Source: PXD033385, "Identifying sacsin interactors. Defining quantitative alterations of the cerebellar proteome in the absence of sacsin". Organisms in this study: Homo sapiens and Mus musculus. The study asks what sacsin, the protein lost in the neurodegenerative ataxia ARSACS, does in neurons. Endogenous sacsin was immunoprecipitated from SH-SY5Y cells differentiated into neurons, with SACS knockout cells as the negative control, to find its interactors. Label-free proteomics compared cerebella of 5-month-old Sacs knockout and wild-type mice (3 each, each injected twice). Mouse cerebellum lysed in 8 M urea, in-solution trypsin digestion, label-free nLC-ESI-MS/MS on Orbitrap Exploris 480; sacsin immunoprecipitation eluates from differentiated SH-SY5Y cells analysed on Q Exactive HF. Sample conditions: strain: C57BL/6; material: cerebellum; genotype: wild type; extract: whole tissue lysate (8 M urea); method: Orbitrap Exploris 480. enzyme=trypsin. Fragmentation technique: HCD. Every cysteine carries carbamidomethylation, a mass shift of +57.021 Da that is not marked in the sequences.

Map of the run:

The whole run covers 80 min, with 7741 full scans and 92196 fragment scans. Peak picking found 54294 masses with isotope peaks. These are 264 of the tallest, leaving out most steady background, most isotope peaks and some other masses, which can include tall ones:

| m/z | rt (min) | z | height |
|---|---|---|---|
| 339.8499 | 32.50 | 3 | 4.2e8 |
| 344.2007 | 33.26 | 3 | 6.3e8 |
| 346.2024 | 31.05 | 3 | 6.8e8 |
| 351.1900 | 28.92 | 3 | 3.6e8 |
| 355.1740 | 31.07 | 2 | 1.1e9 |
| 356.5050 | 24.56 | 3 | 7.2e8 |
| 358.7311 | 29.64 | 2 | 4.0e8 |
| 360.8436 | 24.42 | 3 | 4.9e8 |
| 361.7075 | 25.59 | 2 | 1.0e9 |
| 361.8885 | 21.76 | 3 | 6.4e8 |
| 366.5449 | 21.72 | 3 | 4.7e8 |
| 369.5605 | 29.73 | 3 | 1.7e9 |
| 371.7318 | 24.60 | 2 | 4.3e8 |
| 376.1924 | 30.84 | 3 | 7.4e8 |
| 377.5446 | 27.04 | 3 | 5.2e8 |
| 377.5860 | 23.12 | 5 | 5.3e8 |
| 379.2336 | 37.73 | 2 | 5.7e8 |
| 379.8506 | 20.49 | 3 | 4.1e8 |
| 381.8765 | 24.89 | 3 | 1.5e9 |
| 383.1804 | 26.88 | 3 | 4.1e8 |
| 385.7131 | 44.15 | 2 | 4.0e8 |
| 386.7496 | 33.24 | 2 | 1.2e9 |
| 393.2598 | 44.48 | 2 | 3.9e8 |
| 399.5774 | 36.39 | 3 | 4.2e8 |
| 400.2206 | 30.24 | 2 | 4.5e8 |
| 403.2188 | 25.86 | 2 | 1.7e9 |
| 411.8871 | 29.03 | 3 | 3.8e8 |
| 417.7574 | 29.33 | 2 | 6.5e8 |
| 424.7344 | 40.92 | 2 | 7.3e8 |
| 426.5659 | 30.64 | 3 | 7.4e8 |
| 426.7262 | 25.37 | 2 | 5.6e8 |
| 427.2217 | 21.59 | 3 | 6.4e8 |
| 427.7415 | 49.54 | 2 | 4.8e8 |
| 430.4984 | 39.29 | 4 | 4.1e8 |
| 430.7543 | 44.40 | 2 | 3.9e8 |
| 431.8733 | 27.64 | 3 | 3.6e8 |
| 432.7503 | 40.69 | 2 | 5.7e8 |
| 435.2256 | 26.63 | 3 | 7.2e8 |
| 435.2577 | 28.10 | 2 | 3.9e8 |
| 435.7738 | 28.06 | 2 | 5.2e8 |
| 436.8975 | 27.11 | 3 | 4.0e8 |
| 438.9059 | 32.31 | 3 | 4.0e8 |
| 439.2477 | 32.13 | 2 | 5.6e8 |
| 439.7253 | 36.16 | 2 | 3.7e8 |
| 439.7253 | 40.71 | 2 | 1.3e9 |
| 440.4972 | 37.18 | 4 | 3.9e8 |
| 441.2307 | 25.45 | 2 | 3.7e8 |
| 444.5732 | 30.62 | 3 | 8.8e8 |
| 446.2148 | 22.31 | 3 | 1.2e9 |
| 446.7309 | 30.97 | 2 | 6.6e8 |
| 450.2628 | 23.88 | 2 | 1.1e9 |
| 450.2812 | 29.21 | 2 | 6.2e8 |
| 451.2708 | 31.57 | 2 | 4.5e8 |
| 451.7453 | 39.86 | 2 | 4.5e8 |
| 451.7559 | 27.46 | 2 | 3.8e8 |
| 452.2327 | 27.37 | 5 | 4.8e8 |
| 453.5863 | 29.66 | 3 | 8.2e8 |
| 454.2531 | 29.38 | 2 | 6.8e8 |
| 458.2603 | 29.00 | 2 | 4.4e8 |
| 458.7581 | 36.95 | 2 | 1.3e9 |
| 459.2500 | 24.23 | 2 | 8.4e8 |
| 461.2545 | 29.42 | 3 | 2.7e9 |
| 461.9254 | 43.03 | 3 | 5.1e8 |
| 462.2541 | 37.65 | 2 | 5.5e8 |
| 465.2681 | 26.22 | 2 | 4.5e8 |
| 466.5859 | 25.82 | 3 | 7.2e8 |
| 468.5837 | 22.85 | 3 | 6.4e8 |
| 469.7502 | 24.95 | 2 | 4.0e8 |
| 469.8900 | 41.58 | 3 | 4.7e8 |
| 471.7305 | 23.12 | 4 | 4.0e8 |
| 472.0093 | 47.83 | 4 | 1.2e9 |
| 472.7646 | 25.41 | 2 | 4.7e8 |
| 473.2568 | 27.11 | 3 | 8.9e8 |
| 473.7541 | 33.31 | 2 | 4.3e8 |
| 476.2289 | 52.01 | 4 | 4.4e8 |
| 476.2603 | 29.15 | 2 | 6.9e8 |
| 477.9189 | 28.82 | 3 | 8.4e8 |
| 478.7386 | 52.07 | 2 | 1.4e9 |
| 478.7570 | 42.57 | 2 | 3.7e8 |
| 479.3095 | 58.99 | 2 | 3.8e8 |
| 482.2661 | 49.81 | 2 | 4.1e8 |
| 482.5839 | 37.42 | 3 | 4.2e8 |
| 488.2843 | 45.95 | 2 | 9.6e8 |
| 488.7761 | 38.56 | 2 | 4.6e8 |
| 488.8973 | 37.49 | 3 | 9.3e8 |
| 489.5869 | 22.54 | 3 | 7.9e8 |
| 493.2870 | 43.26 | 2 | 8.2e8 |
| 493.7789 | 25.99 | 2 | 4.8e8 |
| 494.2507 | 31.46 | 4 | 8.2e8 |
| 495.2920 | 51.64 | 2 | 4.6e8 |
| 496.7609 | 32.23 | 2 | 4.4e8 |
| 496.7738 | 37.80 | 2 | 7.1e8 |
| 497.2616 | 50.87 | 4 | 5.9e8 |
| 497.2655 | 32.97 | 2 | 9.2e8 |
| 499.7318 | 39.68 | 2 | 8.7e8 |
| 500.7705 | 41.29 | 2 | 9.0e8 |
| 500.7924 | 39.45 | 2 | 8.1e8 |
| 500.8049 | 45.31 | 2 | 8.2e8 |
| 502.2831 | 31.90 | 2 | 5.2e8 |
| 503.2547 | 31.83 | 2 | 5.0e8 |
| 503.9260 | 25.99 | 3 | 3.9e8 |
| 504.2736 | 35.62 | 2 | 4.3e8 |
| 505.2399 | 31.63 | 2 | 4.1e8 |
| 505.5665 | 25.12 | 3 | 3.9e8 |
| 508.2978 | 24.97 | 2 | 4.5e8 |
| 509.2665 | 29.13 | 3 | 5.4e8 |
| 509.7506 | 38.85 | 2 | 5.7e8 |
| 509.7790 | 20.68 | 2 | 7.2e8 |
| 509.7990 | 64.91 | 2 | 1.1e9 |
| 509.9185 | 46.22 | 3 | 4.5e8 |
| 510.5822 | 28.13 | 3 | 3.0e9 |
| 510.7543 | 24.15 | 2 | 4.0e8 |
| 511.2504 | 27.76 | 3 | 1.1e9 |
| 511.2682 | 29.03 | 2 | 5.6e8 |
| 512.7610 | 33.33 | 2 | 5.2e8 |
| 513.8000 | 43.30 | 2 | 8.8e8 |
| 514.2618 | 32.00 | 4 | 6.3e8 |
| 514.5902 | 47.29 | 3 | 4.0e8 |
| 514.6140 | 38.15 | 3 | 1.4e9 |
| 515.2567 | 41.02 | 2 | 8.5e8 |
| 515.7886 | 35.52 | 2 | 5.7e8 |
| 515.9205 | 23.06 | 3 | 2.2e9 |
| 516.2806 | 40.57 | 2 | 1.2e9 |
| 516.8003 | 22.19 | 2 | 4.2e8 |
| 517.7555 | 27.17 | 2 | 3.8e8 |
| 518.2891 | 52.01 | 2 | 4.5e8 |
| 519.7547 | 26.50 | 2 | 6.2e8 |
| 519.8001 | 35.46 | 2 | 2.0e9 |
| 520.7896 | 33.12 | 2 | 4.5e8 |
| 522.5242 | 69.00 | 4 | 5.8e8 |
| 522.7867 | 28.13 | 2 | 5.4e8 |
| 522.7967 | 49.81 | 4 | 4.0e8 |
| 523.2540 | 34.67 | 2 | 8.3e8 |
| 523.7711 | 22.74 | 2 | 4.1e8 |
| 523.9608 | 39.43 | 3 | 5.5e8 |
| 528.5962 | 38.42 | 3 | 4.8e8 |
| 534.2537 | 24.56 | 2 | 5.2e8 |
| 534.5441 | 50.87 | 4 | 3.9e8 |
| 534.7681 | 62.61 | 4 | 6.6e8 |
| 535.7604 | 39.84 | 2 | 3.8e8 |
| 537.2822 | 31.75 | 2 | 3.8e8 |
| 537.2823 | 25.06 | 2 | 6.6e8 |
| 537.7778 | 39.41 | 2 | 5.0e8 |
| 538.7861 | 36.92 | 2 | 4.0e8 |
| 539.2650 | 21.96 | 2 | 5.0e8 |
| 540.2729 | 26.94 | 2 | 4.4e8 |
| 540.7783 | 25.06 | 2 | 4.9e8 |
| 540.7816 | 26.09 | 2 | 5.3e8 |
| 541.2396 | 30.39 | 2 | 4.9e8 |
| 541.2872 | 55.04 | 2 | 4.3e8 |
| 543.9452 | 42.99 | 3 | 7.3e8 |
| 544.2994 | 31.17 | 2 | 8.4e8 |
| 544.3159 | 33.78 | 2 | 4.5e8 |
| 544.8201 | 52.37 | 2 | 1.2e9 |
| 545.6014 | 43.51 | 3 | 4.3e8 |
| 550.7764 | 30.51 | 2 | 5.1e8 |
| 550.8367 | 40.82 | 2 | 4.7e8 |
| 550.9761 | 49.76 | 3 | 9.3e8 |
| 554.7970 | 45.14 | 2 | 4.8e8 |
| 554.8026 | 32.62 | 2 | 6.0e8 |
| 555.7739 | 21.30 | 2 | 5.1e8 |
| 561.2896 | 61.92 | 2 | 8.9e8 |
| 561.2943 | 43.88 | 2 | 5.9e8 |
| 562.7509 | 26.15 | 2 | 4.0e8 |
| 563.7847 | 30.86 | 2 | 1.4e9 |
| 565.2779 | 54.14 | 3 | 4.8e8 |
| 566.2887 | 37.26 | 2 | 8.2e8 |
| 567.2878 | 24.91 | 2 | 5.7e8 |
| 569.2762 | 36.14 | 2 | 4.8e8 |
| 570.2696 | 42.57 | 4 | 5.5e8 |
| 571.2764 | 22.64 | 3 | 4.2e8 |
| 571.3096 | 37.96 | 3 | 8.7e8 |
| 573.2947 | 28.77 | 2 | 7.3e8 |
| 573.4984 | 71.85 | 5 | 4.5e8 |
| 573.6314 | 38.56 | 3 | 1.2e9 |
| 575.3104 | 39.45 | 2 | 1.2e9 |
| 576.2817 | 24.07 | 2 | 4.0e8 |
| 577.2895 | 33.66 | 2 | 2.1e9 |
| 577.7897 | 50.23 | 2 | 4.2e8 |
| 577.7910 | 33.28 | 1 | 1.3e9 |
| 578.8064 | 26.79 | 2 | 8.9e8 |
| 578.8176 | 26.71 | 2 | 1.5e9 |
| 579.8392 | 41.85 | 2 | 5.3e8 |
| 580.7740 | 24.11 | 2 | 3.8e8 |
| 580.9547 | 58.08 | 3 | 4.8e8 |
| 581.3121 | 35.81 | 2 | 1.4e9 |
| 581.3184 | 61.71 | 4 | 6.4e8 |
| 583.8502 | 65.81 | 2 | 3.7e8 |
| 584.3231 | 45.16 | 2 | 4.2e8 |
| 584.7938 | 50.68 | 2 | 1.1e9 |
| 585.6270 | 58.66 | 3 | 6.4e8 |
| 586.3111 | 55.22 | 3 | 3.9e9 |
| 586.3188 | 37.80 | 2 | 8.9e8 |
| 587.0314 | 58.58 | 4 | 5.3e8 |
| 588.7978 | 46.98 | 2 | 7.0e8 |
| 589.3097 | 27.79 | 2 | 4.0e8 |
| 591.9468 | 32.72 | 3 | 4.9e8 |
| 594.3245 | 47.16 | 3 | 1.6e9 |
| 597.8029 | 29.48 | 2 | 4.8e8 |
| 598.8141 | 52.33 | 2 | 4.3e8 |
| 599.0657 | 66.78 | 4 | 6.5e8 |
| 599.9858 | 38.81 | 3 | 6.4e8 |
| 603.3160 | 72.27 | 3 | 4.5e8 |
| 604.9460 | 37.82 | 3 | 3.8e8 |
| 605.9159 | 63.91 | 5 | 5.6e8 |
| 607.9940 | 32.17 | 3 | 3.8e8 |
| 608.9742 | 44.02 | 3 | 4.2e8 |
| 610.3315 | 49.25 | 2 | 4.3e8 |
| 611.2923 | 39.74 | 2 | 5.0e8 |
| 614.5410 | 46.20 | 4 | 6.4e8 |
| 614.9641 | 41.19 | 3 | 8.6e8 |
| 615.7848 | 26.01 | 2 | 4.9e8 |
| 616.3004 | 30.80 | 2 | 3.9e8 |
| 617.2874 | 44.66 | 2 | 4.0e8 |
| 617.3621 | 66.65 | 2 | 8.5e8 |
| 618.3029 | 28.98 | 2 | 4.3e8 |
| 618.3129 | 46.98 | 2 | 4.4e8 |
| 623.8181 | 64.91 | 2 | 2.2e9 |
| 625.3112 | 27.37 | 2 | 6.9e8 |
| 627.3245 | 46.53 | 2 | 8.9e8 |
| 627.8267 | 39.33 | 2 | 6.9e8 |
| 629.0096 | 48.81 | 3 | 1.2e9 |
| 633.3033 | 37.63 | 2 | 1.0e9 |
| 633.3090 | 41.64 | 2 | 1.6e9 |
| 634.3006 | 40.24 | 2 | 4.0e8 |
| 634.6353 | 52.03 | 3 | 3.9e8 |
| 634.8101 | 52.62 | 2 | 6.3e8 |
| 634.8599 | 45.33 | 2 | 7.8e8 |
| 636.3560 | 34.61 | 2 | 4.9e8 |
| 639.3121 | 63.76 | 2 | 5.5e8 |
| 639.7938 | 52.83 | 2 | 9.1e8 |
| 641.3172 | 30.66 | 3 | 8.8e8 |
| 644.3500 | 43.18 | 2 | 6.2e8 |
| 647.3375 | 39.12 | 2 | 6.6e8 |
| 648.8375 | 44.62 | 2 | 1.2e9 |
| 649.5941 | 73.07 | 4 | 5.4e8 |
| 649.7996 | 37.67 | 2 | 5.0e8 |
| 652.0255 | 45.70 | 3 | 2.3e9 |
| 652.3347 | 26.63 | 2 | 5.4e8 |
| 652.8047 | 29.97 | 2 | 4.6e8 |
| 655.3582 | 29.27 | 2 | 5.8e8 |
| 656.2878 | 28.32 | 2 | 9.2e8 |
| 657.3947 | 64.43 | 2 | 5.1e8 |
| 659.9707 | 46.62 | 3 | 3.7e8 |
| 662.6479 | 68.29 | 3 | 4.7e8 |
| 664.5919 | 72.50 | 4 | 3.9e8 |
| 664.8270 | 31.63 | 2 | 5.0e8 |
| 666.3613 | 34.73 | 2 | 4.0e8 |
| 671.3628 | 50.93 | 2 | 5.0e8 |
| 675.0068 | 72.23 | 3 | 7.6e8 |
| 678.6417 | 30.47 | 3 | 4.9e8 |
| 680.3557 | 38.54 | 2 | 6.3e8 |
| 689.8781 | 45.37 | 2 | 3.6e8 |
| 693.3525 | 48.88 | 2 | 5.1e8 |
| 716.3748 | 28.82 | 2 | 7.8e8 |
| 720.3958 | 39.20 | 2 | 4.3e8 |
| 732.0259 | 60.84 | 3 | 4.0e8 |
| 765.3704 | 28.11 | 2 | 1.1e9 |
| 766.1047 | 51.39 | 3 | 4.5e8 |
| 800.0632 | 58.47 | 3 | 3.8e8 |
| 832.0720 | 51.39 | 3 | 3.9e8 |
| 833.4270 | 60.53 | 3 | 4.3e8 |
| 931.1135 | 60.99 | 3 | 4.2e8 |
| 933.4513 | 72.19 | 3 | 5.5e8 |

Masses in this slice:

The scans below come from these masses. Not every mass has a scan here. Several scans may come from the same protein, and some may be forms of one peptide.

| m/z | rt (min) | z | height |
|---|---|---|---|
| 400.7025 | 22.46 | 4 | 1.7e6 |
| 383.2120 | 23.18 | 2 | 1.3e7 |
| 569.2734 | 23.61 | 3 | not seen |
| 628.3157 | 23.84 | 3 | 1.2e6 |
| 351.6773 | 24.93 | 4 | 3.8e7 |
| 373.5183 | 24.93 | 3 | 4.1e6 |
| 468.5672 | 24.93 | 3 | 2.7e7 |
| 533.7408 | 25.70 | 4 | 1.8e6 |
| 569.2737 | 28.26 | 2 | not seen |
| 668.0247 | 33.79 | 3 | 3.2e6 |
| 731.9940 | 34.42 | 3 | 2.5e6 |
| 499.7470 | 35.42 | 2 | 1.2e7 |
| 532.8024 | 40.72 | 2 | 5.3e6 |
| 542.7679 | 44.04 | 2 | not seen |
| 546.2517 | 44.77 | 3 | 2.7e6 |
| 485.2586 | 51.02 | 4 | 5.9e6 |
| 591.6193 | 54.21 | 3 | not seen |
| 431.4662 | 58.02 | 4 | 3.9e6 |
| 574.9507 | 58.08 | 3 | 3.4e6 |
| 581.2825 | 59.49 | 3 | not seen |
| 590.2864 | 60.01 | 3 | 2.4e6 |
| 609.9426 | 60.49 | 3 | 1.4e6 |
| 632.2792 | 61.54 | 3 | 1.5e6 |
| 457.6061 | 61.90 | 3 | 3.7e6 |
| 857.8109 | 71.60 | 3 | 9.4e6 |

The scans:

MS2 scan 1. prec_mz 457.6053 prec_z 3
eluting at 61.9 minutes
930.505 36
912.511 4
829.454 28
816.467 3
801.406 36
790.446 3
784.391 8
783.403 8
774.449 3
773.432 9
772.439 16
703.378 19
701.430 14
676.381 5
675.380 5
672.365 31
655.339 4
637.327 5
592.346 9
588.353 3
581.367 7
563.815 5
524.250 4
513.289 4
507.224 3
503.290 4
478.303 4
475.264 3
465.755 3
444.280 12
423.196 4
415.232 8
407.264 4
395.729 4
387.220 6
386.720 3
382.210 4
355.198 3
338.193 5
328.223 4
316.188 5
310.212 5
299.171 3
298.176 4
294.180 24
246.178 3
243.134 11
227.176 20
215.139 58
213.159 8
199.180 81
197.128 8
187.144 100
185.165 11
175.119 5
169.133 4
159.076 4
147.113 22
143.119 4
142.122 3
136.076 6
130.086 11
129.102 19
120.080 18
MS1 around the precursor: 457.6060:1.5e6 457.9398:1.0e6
Candidate sequences: not identified

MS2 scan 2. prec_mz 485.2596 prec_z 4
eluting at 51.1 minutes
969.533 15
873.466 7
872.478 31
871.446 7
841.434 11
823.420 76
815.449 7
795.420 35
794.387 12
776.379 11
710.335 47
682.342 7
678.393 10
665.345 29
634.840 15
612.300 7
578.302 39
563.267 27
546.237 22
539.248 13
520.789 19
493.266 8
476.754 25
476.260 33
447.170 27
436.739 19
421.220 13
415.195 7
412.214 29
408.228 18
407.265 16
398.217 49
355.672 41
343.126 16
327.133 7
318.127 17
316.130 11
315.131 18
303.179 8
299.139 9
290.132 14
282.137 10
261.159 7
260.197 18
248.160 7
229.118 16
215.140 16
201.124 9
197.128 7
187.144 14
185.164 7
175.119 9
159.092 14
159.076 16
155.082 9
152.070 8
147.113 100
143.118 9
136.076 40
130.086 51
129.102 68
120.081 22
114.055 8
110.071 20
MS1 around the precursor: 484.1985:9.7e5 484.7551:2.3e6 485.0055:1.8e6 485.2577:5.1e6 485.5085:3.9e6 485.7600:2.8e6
Candidate sequences: unknown

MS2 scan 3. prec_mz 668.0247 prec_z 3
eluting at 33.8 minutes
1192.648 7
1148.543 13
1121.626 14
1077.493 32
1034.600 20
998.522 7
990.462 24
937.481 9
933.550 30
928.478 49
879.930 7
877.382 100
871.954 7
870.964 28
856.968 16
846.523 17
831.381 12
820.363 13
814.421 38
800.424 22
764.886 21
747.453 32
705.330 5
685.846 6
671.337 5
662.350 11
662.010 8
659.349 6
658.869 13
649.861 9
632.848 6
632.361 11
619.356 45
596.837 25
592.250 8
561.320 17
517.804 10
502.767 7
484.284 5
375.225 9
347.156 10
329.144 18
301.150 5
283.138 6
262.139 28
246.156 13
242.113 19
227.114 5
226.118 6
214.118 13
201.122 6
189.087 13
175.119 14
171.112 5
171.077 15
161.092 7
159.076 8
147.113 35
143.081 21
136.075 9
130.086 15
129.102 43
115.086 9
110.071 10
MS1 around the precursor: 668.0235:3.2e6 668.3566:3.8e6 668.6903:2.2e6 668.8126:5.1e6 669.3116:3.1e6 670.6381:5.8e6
Candidate sequences:
1. SRIEQGIVDRSETGVLDK (0.90)
Annotated peaks: 129.10 [y1-H2O]; 130.09 [y1-NH3]; 147.11 [y1]; 227.11 [b2-NH3]; 262.14 [y2]; 375.23 [y3]; 484.28 [internal-IVDR]; 502.77 [y9++]; 632.36 [y6]; 662.35 [precursor-NH3+++]; 685.85 [b12++]; 764.89 [b14++]; 814.42 [b15++]; 870.96 [b16++]; 928.48 [b17++]; 998.52 [b9]

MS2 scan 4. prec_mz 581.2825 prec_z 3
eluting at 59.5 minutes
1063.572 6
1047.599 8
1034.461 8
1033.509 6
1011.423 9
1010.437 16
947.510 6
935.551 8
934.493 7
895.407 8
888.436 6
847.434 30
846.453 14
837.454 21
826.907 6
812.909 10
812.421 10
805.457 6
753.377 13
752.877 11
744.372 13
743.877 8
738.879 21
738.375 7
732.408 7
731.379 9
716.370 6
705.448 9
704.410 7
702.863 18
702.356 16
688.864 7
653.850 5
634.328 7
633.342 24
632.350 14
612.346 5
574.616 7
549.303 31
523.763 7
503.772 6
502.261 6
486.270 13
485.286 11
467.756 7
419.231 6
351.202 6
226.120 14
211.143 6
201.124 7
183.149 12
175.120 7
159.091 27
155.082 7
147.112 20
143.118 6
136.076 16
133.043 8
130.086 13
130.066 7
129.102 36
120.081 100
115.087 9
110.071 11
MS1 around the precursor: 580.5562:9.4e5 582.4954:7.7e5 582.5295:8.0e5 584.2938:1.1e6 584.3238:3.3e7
Candidate sequences:
1. RSIQ[+0.9840]FVDWCPTGFK (0.95)
Annotated peaks: 120.08 [immonium F]; 129.10 [y1-H2O]; 130.09 [y1-NH3]; 133.04 [immonium C(cam)]; 147.11 [y1]; 159.09 [immonium W]; 351.20 [y3]; 486.27 [b4]; 549.30 [y5]; 633.34 [b5]; 704.41 [a6]; 732.41 [b6]; 847.43 [b7]; 895.41 [y7]; 1010.44 [y8]; 1033.51 [b8]

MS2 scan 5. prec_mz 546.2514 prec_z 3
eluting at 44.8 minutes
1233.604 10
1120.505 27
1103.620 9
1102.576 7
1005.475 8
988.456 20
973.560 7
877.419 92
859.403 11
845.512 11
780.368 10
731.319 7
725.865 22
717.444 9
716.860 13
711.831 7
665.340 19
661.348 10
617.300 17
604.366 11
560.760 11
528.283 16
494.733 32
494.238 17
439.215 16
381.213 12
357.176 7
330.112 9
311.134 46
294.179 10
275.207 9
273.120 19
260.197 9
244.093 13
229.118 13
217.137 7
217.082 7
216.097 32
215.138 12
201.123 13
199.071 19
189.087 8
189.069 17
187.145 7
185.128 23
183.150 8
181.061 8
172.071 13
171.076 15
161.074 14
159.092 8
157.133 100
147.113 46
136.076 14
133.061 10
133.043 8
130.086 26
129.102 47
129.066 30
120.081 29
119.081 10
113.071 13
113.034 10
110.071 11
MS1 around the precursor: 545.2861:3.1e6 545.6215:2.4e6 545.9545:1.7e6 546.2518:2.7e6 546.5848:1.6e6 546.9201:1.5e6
Candidate sequences:
1. TNGMLDQPDHFSFK (0.99)
Annotated peaks: 110.07 [immonium H]; 120.08 [immonium F]; 129.10 [y1-H2O]; 130.09 [y1-NH3]; 147.11 [y1]; 161.07 [internal-GM-CO]; 172.07 [internal-NG]; 189.07 [internal-GM]; 199.07 [b2-NH3]; 201.12 [internal-LD-CO]; 216.10 [b2]; 229.12 [internal-LD]; 244.09 [internal-DQ]; 273.12 [b3]; 294.18 [y2]; 357.18 [internal-LDQ]; 381.21 [y3]; 439.22 [y7++]; 494.24 [y8-H2O++]; 494.73 [y8-NH3++]; 528.28 [y4]; 560.76 [y9++]; 617.30 [y10++]; 665.34 [y5]; 731.32 [internal-PDHFSF]; 780.37 [y6]; 859.40 [y7-H2O]; 877.42 [y7]; 988.46 [y8-NH3]; 1005.48 [y8]; 1120.51 [y9]; 1233.60 [y10]

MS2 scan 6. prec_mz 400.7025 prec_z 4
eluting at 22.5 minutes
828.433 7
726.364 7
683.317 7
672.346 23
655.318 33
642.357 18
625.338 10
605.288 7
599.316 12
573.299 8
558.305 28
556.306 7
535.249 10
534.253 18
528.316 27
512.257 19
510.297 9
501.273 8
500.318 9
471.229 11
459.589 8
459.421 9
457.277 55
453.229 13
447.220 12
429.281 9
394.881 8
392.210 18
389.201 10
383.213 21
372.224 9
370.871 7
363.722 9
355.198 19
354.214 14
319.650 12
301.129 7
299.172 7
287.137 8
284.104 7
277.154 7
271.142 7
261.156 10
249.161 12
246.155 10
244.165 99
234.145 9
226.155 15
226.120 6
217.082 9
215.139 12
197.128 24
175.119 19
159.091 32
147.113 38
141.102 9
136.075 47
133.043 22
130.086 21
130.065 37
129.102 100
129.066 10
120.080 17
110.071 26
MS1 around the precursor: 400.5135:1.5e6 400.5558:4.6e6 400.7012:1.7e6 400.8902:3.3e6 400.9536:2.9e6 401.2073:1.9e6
Candidate sequences:
1. ELCSERVTIEHAR (0.90)
Annotated peaks: 110.07 [immonium H]; 133.04 [immonium C(cam)]; 175.12 [y1]; 215.14 [a2]; 246.16 [y2]; 370.87 [y9+++]; 383.21 [y3]; 453.23 [y11+++]; 512.26 [y4]; 599.32 [y10++]; 625.34 [y5]
Likely interfering peptide: KLTGGANWQPK (3+), giving 147.11 [y1]; 244.17 [y2]; 372.22 [y3]; 457.28 [b5]; 528.32 [b6]; 558.31 [y4]; 642.36 [b7]; 672.35 [y5]; 828.43 [b8]

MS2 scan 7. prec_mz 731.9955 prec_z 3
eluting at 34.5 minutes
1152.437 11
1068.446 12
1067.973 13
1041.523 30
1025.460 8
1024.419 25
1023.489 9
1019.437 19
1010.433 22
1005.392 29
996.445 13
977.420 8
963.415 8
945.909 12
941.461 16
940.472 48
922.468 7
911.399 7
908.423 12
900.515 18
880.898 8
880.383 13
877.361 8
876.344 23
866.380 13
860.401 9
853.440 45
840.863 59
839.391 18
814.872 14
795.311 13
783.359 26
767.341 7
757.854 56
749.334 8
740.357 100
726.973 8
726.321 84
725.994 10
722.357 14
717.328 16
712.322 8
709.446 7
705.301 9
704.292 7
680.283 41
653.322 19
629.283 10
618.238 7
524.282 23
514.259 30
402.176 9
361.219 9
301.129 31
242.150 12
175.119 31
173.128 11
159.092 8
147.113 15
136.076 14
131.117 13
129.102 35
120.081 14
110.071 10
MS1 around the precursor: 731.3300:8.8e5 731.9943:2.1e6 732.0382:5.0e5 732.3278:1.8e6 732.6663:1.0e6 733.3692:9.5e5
Candidate sequences:
1. RLEDDRAWQGTADGGMMER (0.99)
Annotated peaks: 159.09 [immonium W]; 175.12 [y1]; 514.26 [b4]; 629.28 [b5]; 680.28 [y6]; 705.30 [y13++]; 725.99 [precursor-H2O+++]; 726.32 [precursor-NH3+++]; 749.33 [b13-NH3++]; 757.85 [b13++]; 783.36 [y14++]; 795.31 [y7]; 814.87 [b15++]; 839.39 [b7-NH3]; 840.86 [y15++]; 880.38 [b16++]; 945.91 [b17++]; 1010.43 [b18++]; 1019.44 [y18++]; 1024.42 [y10]; 1025.46 [b8-NH3]

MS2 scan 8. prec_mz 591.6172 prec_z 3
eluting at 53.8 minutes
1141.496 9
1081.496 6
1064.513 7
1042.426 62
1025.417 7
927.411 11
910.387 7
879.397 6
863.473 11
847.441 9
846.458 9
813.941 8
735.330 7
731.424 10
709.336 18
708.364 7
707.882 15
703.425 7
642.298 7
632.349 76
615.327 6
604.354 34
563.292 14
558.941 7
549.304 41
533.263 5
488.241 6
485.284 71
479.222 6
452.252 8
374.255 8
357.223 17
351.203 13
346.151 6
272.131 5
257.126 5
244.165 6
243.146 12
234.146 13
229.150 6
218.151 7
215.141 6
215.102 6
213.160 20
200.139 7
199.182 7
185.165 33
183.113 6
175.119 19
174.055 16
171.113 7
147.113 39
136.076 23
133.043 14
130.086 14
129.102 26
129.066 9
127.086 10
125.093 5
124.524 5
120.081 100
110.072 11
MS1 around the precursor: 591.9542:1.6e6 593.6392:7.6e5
Against scan 4, the neutral mass is about 31.00 Da heavier. Shared peaks include that scan's y1, y3 and y5. Shifted by that mass: scan 4's b8 to 1064.51.
Candidate sequences:
1. RSIQFVDW[+31.9898]CPTGFK (0.90)
Annotated peaks: 120.08 [immonium F]; 129.10 [y1-H2O]; 130.09 [y1-NH3]; 133.04 [immonium C(cam)]; 147.11 [y1]; 215.10 [internal-VD]; 243.15 [b4++]; 351.20 [y3]; 357.22 [b3]; 452.25 [y4]; 485.28 [b4]; 549.30 [y5]; 604.35 [a5]; 615.33 [b5-NH3]; 632.35 [b5]; 703.43 [a6]; 709.34 [y6]; 731.42 [b6]; 846.46 [b7]; 910.39 [y7-NH3]; 927.41 [y7]; 1025.42 [y8-NH3]; 1042.43 [y8]; 1064.51 [b8]; 1141.50 [y9]

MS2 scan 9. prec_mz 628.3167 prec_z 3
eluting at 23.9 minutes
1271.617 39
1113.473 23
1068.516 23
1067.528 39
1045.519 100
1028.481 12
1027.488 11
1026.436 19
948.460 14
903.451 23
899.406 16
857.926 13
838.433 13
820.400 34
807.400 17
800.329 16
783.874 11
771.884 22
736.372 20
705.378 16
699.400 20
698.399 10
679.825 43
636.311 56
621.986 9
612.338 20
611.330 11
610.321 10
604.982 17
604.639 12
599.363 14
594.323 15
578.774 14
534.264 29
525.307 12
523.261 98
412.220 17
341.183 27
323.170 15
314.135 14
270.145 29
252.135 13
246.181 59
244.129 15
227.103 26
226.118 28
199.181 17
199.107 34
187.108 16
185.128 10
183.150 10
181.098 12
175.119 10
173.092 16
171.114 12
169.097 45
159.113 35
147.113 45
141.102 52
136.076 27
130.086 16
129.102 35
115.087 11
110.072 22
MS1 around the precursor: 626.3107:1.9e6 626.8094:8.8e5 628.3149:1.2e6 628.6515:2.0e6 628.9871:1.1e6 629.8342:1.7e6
Candidate sequences:
1. APTAALSPEPQDSKEDVK (0.99)
Annotated peaks: 129.10 [y1-H2O]; 130.09 [y1-NH3]; 141.10 [a2]; 147.11 [y1]; 169.10 [b2]; 171.11 [internal-PT-CO]; 173.09 [internal-TA]; 181.10 [internal-PT-H2O]; 185.13 [internal-AL]; 199.11 [internal-PT]; 226.12 [internal-PQ]; 227.10 [internal-PE]; 244.13 [internal-TAA]; 246.18 [y2]; 252.14 [b3-H2O]; 270.15 [b3]; 314.14 [internal-SPE]; 323.17 [b4-H2O]; 341.18 [b4]; 412.22 [b5]; 523.26 [y9++]; 525.31 [b6]; 578.77 [y10-H2O++]; 594.32 [b7-H2O]; 604.64 [y17+++]; 612.34 [b7]; 636.31 [y11++]; 679.83 [y12++]; 705.38 [y6]; 736.37 [y13++]; 771.88 [y14++]; 807.40 [y15++]; 820.40 [y7]; 838.43 [b9]; 857.93 [y16++]; 948.46 [y8]; 1028.48 [y9-NH3]; 1045.52 [y9]; 1271.62 [y11]

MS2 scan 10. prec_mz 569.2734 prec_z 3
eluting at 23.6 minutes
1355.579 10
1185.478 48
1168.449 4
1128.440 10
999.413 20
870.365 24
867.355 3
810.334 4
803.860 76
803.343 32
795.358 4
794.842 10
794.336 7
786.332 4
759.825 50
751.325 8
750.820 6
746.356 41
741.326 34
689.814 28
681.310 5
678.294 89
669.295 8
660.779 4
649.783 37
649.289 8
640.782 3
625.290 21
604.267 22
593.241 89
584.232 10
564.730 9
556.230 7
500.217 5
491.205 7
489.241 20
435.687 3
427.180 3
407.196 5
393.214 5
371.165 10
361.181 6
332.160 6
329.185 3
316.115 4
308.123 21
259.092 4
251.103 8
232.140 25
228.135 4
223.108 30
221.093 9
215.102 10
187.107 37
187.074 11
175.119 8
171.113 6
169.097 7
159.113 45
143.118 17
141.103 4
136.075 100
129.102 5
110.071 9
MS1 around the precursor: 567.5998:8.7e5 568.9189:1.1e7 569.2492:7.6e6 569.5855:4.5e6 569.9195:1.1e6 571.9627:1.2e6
Candidate sequences:
1. VDLESEREVSSNEGR (0.90)
Annotated peaks: 175.12 [y1]; 187.11 [a2]; 215.10 [b2]; 232.14 [y2]; 361.18 [y3]; 625.29 [y11++]; 649.29 [y6]; 689.81 [y12++]; 746.36 [y13++]; 795.36 [y14-NH3++]; 803.86 [y14++]
Likely interfering peptide: VSYGIGEEEHDQEGR (3+), giving 489.24 [y4]; 604.27 [y5]; 741.33 [y6]; 870.37 [y7]; 999.41 [y8]; 1185.48 [y10]; 1355.58 [y12]

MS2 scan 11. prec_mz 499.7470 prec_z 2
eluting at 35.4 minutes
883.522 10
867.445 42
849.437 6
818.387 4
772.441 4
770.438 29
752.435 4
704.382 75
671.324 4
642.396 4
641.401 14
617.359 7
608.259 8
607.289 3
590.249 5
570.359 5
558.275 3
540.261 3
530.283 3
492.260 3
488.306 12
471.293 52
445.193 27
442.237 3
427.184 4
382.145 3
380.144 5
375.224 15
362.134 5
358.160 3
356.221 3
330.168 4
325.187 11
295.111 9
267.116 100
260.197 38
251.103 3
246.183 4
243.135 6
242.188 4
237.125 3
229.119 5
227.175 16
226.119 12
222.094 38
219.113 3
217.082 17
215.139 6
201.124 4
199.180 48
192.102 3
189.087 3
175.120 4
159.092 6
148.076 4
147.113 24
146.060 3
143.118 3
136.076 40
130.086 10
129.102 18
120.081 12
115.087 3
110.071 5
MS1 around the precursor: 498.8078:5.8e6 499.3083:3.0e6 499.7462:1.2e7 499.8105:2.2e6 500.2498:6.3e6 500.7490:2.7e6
Candidate sequences:
1. MYSEIDIK (0.99)
Annotated peaks: 129.10 [y1-H2O]; 130.09 [y1-NH3]; 136.08 [immonium Y]; 147.11 [y1]; 189.09 [internal-SE-CO]; 201.12 [internal-ID-CO]; 215.14 [internal-EI-CO]; 217.08 [internal-SE]; 229.12 [internal-ID]; 242.19 [y2-H2O]; 243.14 [internal-EI]; 251.10 [internal-YS]; 260.20 [y2]; 267.12 [a2]; 295.11 [b2]; 330.17 [internal-SEI]; 358.16 [internal-EID]; 362.13 [internal-YSE-H2O]; 375.22 [y3]; 380.14 [internal-YSE]; 382.15 [b3]; 445.19 [internal-SEID]; 488.31 [y4]; 704.38 [y6]; 849.44 [y7-H2O]; 867.45 [y7]
Likely interfering peptide: ILEAVPQVK (2+), giving 227.18 [b2]; 246.18 [y2]; 356.22 [b3]; 471.29 [y4]; 570.36 [y5]; 641.40 [y6]; 770.44 [y7]; 883.52 [y8]

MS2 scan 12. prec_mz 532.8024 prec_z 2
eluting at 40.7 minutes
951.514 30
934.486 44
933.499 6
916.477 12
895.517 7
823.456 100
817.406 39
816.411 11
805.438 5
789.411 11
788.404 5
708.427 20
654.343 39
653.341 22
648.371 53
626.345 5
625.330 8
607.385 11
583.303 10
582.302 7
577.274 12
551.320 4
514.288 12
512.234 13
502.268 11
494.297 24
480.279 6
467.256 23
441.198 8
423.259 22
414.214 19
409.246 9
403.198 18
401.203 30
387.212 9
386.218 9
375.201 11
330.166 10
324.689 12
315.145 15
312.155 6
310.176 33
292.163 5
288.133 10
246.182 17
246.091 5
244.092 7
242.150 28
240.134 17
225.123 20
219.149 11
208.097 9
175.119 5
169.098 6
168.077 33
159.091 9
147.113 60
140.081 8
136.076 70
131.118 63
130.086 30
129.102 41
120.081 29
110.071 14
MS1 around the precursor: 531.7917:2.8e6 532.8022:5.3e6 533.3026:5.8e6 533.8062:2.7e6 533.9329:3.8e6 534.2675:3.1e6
Candidate sequences:
1. ALTDLQYIK (0.70)
Annotated peaks: 129.10 [y1-H2O]; 130.09 [y1-NH3]; 136.08 [immonium Y]; 147.11 [y1]; 401.20 [b4]; 423.26 [y3]; 514.29 [b5]; 551.32 [y4]

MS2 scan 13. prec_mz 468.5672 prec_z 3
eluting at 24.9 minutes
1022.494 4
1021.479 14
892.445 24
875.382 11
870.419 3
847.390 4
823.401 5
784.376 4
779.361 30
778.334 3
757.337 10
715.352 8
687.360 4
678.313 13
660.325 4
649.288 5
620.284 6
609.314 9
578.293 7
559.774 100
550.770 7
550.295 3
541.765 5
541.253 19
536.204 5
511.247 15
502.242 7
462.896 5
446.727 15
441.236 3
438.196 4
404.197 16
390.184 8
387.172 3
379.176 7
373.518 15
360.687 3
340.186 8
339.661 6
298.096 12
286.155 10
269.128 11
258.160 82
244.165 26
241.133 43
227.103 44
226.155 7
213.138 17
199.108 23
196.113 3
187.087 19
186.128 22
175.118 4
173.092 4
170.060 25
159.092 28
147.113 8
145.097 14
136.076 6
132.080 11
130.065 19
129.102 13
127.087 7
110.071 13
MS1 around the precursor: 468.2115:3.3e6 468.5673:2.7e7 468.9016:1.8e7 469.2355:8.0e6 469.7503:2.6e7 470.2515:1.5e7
Candidate sequences:
1. WVPEITHHCPK (0.99)
Annotated peaks: 110.07 [immonium H]; 129.10 [y1-H2O]; 147.11 [y1]; 159.09 [immonium W]; 199.11 [internal-PE-CO]; 226.16 [y2-H2O]; 227.10 [internal-PE]; 244.17 [y2]; 258.16 [a2]; 286.16 [b2]; 298.10 [internal-HC]; 339.66 [y5++]; 340.19 [internal-PEI]; 373.52 [y9+++]; 387.17 [y3-NH3]; 390.18 [y6++]; 404.20 [y3]; 441.24 [internal-PEIT]; 446.73 [y7++]; 462.90 [precursor-NH3+++]; 502.24 [y8-H2O++]; 511.25 [y8++]; 536.20 [internal-THHC]; 541.25 [y4]; 550.77 [y9-H2O++]; 559.77 [y9++]; 578.29 [internal-PEITH]; 609.31 [y10++]; 620.28 [b10-H2O++]; 678.31 [y5]; 715.35 [internal-PEITHH]; 779.36 [y6]; 892.45 [y7]; 1021.48 [y8]

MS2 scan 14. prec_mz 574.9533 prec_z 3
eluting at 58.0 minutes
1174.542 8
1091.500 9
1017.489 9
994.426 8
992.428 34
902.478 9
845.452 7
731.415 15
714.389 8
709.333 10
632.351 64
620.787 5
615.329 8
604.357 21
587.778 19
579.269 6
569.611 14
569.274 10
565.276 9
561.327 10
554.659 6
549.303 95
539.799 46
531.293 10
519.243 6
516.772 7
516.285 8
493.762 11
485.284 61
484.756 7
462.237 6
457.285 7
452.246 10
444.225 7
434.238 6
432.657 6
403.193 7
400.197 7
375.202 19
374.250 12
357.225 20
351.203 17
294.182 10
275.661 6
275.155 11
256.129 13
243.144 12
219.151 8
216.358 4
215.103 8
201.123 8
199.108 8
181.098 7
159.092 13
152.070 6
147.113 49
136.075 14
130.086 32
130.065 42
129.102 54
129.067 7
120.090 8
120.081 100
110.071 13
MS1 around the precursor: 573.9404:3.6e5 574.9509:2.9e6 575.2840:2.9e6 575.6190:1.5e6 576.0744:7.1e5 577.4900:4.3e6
Compared with scan 4, this peptide measures about 18.99 Da lighter. The peaks in common include scan 4's y1, y3 and y5.
Candidate sequences:
1. RSIQFVD[-18.0106]WCPTGFK (0.90)
Annotated peaks: 120.08 [immonium F]; 129.10 [y1-H2O]; 130.09 [y1-NH3]; 147.11 [y1]; 159.09 [immonium W]; 181.10 [internal-PT-H2O]; 199.11 [internal-PT]; 201.12 [internal-SI]; 243.14 [b4++]; 256.13 [internal-PTG]; 275.16 [y5++]; 294.18 [y2]; 351.20 [y3]; 357.23 [b3]; 375.20 [internal-QFV]; 434.24 [y4-H2O]; 452.25 [y4]; 457.29 [a4]; 485.28 [b4]; 531.29 [y5-H2O]; 549.30 [y5]; 569.27 [precursor-NH3+++]; 569.61 [precursor-NH3+++ 13C]; 579.27 [b9-NH3++]; 587.78 [b9++]; 604.36 [a5]; 615.33 [b5-NH3]; 632.35 [b5]; 709.33 [y6]; 714.39 [b6-NH3]; 731.42 [b6]; 992.43 [y8]; 1091.50 [y9]; 1174.54 [b9]

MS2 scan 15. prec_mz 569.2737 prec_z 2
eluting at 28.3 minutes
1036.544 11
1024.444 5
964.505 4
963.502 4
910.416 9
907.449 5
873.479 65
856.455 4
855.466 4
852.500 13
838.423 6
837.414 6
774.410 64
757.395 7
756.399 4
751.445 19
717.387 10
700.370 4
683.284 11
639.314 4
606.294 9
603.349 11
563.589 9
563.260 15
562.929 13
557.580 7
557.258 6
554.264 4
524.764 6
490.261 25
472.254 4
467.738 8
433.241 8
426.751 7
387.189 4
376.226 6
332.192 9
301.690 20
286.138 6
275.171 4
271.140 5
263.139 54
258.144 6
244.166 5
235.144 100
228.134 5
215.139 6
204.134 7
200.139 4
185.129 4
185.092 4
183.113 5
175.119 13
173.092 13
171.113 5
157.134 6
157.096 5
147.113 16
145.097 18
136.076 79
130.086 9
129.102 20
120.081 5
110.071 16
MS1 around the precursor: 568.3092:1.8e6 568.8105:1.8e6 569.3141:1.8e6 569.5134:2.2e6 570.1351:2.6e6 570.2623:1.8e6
Candidate sequences:
1. VQNIEDEYK (0.55)
2. EELFGEASAGK (0.10)
The evidence is split between these peptides.
Annotated peaks, taking the likeliest candidate: 129.10 [y1-H2O]; 130.09 [y1-NH3]; 136.08 [immonium Y]; 147.11 [y1]; 200.14 [a2]; 228.13 [b2]; 683.28 [y5]; 910.42 [y7]

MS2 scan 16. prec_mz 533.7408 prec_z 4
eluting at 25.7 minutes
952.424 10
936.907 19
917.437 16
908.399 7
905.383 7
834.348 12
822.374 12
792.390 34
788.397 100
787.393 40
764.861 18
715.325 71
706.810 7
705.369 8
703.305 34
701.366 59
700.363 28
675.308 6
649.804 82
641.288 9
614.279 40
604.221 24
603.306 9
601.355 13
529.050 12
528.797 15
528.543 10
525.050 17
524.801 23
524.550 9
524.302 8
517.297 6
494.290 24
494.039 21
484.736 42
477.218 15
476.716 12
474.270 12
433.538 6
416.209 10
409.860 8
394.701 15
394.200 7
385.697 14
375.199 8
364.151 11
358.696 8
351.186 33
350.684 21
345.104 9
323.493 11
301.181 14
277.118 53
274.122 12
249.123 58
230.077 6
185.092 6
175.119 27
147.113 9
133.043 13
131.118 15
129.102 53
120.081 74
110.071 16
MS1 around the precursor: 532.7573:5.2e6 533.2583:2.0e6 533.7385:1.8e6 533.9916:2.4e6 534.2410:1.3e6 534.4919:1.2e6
Candidate sequences:
1. KMGGDDVMACVHDDNGRVR (0.99)
Annotated peaks: 110.07 [immonium H]; 133.04 [immonium C(cam)]; 175.12 [y1]; 230.08 [internal-GGD]; 301.18 [y5++]; 323.49 [y8+++]; 345.10 [internal-DDN]; 358.70 [y6++]; 409.86 [y10+++]; 416.21 [y7++]; 433.54 [y11+++]; 477.22 [y12+++]; 484.74 [y8++]; 601.36 [y5]; 614.28 [y10++]; 641.29 [y11-NH3++]; 649.80 [y11++]; 703.31 [b7]; 706.81 [y12-NH3++]; 715.33 [y12++]; 764.86 [y13++]; 822.37 [y14++]; 834.35 [b8]; 905.38 [b9]; 908.40 [y16++]; 936.91 [y17++]
Likely interfering peptide: FESPEVAER (2+), giving 277.12 [b2]; 364.15 [b3]; 375.20 [y3]; 474.27 [y4]; 603.31 [y5]; 700.36 [y6]; 787.39 [y7]

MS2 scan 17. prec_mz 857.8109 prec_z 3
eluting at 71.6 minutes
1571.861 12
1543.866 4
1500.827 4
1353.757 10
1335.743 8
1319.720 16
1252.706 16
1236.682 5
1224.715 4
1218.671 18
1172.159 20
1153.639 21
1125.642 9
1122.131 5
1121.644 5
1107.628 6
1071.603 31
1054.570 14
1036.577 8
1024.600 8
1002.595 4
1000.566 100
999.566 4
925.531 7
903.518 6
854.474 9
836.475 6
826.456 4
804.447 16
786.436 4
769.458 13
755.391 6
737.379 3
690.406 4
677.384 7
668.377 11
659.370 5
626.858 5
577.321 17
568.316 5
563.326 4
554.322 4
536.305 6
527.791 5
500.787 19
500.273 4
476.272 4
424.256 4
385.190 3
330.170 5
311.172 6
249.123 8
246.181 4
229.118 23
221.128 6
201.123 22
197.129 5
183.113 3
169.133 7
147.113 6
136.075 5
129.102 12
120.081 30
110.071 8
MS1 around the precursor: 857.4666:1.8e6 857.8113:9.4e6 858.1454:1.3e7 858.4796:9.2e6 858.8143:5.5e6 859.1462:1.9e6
Candidate sequences:
1. VETGILRPGMVVTFAPVNITTEVK (0.99)
Annotated peaks: 120.08 [immonium F]; 129.10 [y1-H2O]; 147.11 [y1]; 169.13 [internal-PV-CO]; 197.13 [internal-PV]; 201.12 [a2]; 221.13 [internal-TF-CO]; 229.12 [b2]; 246.18 [y2]; 249.12 [internal-TF]; 311.17 [internal-PVN]; 330.17 [b3]; 385.19 [internal-PGMV]; 424.26 [internal-PVNI]; 476.27 [y4]; 500.27 [b5]; 500.79 [y9++]; 527.79 [b10++]; 536.31 [y10++]; 568.32 [b11-H2O++]; 577.32 [y5]; 626.86 [b12++]; 668.38 [b13-H2O++]; 677.38 [b13++]; 690.41 [y6]; 769.46 [b7]; 786.44 [b15++]; 804.45 [y7]; 826.46 [b16-NH3++]; 903.52 [y8]; 1000.57 [y9]; 1036.58 [y19++]; 1054.57 [b10]; 1071.60 [y10]; 1121.64 [y21++]; 1125.64 [a11]; 1153.64 [b11]; 1172.16 [y22++]; 1218.67 [y11]; 1224.72 [a12]; 1236.68 [y23++]; 1252.71 [b12]; 1319.72 [y12]; 1335.74 [b13-H2O]; 1353.76 [b13]; 1500.83 [b14]; 1543.87 [a15]; 1571.86 [b15]

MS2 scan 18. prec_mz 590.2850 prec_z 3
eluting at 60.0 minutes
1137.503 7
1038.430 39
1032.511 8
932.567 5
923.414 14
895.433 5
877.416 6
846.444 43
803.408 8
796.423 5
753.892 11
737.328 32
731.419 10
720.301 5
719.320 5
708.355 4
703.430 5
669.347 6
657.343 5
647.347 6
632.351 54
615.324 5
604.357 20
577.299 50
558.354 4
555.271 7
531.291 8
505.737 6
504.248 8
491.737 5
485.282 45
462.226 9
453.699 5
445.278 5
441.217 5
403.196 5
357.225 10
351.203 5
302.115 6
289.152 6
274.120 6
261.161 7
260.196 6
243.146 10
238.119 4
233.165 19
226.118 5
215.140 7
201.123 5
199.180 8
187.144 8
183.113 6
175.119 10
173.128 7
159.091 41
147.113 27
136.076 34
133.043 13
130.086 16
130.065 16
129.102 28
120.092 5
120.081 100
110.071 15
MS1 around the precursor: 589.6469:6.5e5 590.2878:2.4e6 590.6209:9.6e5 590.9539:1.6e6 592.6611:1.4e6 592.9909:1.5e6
Relative to scan 8, the neutral mass is about 4.00 Da lighter. Recurring here: scan 8's b3, b4, b4++, b5, b6, b7, y1 and y3. Shifted by that mass: that scan's y7 to 923.41, y8 to 1038.43, y9 to 1137.50.
Candidate sequences:
1. RSIQFVDWCPT[+27.9949]GFK (0.90)
Annotated peaks: 120.08 [immonium F]; 129.10 [y1-H2O]; 130.09 [y1-NH3]; 133.04 [immonium C(cam)]; 147.11 [y1]; 159.09 [immonium W]; 173.13 [internal-SI-CO]; 183.11 [internal-SI-H2O]; 201.12 [internal-SI]; 243.15 [b4++]; 274.12 [internal-DW-CO]; 289.15 [y5++]; 302.12 [internal-DW]; 351.20 [y3]; 357.23 [b3]; 453.70 [y7-NH3++]; 485.28 [b4]; 577.30 [y5]; 604.36 [a5]; 615.32 [b5-NH3]; 632.35 [b5]; 719.32 [y6-H2O]; 720.30 [y6-NH3]; 731.42 [b6]; 737.33 [y6]; 846.44 [b7]; 923.41 [y7]; 1038.43 [y8]; 1137.50 [y9]

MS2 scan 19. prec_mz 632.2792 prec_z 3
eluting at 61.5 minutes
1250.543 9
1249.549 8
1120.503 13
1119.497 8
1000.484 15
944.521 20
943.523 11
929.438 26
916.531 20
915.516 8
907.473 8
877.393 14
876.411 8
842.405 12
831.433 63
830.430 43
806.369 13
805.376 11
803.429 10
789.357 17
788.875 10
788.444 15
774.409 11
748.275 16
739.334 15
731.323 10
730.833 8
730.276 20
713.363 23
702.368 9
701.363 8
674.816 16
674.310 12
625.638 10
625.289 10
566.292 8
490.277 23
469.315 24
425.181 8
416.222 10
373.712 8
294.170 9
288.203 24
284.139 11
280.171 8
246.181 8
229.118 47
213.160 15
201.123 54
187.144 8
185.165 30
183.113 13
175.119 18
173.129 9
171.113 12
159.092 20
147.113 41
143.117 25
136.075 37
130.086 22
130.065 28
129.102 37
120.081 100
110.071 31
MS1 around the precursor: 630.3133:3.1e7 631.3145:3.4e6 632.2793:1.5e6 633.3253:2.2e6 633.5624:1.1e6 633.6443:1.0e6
Candidate sequences:
1. HDSSYGTFASEFYDLR (0.99)
Annotated peaks: 110.07 [immonium H]; 120.08 [immonium F]; 136.08 [immonium Y]; 175.12 [y1]; 288.20 [y2]; 566.29 [y4]; 713.36 [y5]; 730.28 [b7-H2O]; 842.41 [y6]; 929.44 [y7]; 1000.48 [y8]

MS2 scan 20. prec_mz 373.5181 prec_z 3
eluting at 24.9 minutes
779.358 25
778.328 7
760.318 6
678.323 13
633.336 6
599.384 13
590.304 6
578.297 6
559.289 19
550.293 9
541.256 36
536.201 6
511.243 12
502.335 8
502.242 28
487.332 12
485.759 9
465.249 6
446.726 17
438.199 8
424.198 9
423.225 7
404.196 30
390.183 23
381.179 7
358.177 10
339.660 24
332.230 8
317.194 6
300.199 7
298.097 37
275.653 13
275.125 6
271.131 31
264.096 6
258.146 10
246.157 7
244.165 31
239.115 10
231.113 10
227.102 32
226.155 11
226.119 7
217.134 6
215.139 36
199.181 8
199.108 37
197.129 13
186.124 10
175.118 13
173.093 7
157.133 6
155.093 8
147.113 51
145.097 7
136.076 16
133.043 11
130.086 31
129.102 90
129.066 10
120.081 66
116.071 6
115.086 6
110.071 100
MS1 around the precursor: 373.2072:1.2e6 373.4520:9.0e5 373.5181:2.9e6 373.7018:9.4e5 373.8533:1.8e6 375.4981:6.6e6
Against scan 13, the neutral mass is about 285.15 Da lighter. The two peak together, so the shorter may have broken off the longer in the ion source. Shared peaks include scan 13's y2, y3, y4, y5++, y6, y6++, y7++ and y8++.
Candidate sequences:
1. PEITHHCPK (0.99)
Annotated peaks: 110.07 [immonium H]; 129.10 [y1-H2O]; 130.09 [y1-NH3]; 133.04 [immonium C(cam)]; 147.11 [y1]; 197.13 [internal-IT-H2O]; 199.11 [a2]; 215.14 [internal-IT]; 226.16 [y2-H2O]; 227.10 [b2]; 239.12 [internal-TH]; 244.17 [y2]; 271.13 [y4++]; 275.13 [internal-HH]; 298.10 [internal-HC]; 339.66 [y5++]; 358.18 [b6++]; 381.18 [y6-H2O++]; 390.18 [y6++]; 404.20 [y3]; 423.23 [b4-H2O]; 438.20 [b7++]; 446.73 [y7++]; 502.24 [y8-H2O++]; 511.24 [y8++]; 536.20 [internal-THHC]; 541.26 [y4]; 578.30 [b5]; 779.36 [y6]

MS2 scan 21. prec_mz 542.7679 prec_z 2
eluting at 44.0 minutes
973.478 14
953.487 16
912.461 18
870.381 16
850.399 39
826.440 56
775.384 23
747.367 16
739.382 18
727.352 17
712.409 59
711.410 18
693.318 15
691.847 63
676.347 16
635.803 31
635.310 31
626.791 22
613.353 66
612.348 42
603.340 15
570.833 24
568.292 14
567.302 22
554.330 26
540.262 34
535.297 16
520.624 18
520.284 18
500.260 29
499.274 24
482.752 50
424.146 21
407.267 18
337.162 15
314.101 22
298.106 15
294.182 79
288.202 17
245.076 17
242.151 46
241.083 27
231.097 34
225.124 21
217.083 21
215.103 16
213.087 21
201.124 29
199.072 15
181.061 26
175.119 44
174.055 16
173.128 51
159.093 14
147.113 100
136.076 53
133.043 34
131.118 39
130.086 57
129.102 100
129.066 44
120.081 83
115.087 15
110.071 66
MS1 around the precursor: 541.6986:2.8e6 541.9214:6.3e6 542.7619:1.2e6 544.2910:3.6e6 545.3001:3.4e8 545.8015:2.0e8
Candidate sequences:
1. EENSAFIFK (0.99)
Annotated peaks: 120.08 [immonium F]; 129.10 [y1-H2O]; 130.09 [y1-NH3]; 147.11 [y1]; 231.10 [a2]; 241.08 [b2-H2O]; 294.18 [y2]; 407.27 [y3]; 554.33 [y4]; 712.41 [y6]; 826.44 [y7]

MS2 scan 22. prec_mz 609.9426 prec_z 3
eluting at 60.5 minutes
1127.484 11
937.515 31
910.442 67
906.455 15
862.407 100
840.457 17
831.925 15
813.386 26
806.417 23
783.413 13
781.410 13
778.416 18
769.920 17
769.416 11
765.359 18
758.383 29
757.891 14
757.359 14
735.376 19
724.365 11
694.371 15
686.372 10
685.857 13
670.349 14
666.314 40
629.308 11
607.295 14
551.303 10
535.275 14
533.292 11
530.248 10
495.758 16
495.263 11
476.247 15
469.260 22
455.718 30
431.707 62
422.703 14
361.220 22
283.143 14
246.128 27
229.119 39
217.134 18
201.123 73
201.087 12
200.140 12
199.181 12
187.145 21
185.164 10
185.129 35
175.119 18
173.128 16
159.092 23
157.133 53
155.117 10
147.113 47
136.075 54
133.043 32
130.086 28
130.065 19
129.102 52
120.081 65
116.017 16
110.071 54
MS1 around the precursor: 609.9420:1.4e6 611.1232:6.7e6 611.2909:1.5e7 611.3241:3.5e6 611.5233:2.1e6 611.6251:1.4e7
Candidate sequences:
1. ALAEEWGCPFMETSAK via the M+1 peak (0.99)
Annotated peaks: 120.08 [immonium F]; 129.10 [y1-H2O]; 130.09 [y1-NH3]; 133.04 [immonium C(cam)]; 147.11 [y1]; 157.13 [a2]; 159.09 [immonium W]; 185.13 [b2]; 200.14 [y2-H2O]; 201.12 [y2-NH3]; 455.72 [y8++]; 535.28 [y5]; 666.31 [y6]; 757.36 [b7]; 813.39 [y7]; 910.44 [y8]; 1127.48 [y10]

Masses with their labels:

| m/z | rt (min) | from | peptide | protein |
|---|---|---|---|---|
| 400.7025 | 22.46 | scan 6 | ELCSERVTIEHAR | Srsf5 |
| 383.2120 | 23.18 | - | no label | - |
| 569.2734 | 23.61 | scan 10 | VDLESEREVSSNEGR | Rap2a |
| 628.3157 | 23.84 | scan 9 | APTAALSPEPQDSKEDVK | Safb (or a close relative) |
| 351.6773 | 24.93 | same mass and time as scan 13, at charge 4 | WVPEITHHCPK | Cdc42 |
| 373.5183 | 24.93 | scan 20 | PEITHHCPK | Cdc42 |
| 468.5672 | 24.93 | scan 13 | WVPEITHHCPK | Cdc42 |
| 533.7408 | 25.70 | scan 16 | KMGGDDVMACVHDDNGRVR | Frrs1l |
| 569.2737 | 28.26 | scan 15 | VQNIEDEYK (uncertain) | - |
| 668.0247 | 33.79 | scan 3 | SRIEQGIVDRSETGVLDK | Lrrc8a |
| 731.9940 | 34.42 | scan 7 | RLEDDRAWQGTADGGMMER | Safb |
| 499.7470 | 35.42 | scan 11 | MYSEIDIK | Eftud2 |
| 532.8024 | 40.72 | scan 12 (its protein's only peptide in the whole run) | ALTDLQYIK (uncertain) | Cnnm4, if the peptide is right (rests on one peptide) |
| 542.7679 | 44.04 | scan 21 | EENSAFIFK | Kcnt1 |
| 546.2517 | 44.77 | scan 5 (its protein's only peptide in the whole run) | TNGMLDQPDHFSFK | Gtf3c1 (rests on one peptide) |
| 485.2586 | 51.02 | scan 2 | no label | - |
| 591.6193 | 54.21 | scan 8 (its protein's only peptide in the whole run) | RSIQFVDW[+31.9898]CPTGFK | Tuba1b (or a close relative) (rests on one peptide) |
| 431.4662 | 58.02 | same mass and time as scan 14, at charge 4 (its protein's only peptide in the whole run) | RSIQFVD[-18.0106]WCPTGFK | Tuba1b (or a close relative) (rests on one peptide) |
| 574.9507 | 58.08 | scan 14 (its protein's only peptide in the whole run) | RSIQFVD[-18.0106]WCPTGFK | Tuba1b (or a close relative) (rests on one peptide) |
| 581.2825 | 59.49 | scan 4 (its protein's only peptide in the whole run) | RSIQ[+0.9840]FVDWCPTGFK | Tuba1b (or a close relative) (rests on one peptide) |
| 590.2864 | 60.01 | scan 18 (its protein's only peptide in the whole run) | RSIQFVDWCPT[+27.9949]GFK | Tuba1b (or a close relative) (rests on one peptide) |
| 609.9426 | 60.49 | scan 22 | ALAEEWGCPFMETSAK via the M+1 peak | Rap2a |
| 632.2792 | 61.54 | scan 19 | HDSSYGTFASEFYDLR | Frrs1l |
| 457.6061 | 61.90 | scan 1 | no label | - |
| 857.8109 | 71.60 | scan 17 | VETGILRPGMVVTFAPVNITTEVK | Eef1a2 |

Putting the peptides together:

- Scans 7 and 9: 2 peptides of Scaffold attachment factor B1 (Safb, D3YXK2). These scans cover residues 360-377 and 848-866 of its 937 residues. 1 of the peptides could also come from a close relative.
- Scans 10 and 22: 2 peptides of Ras-related protein Rap-2a (Rap2a, Q80ZJ1). These scans cover residues 118-148 of its 183 residues.
- Scans 13 and 20: 2 peptides of Cell division control protein 42 homolog (Cdc42, P60766). These scans cover residues 97-107 of its 191 residues.
- Scans 16 and 19: 2 peptides of DOMON domain-containing protein FRRS1L (Frrs1l, B1AXV0). These scans cover residues 59-74 and 153-171 of its 293 residues.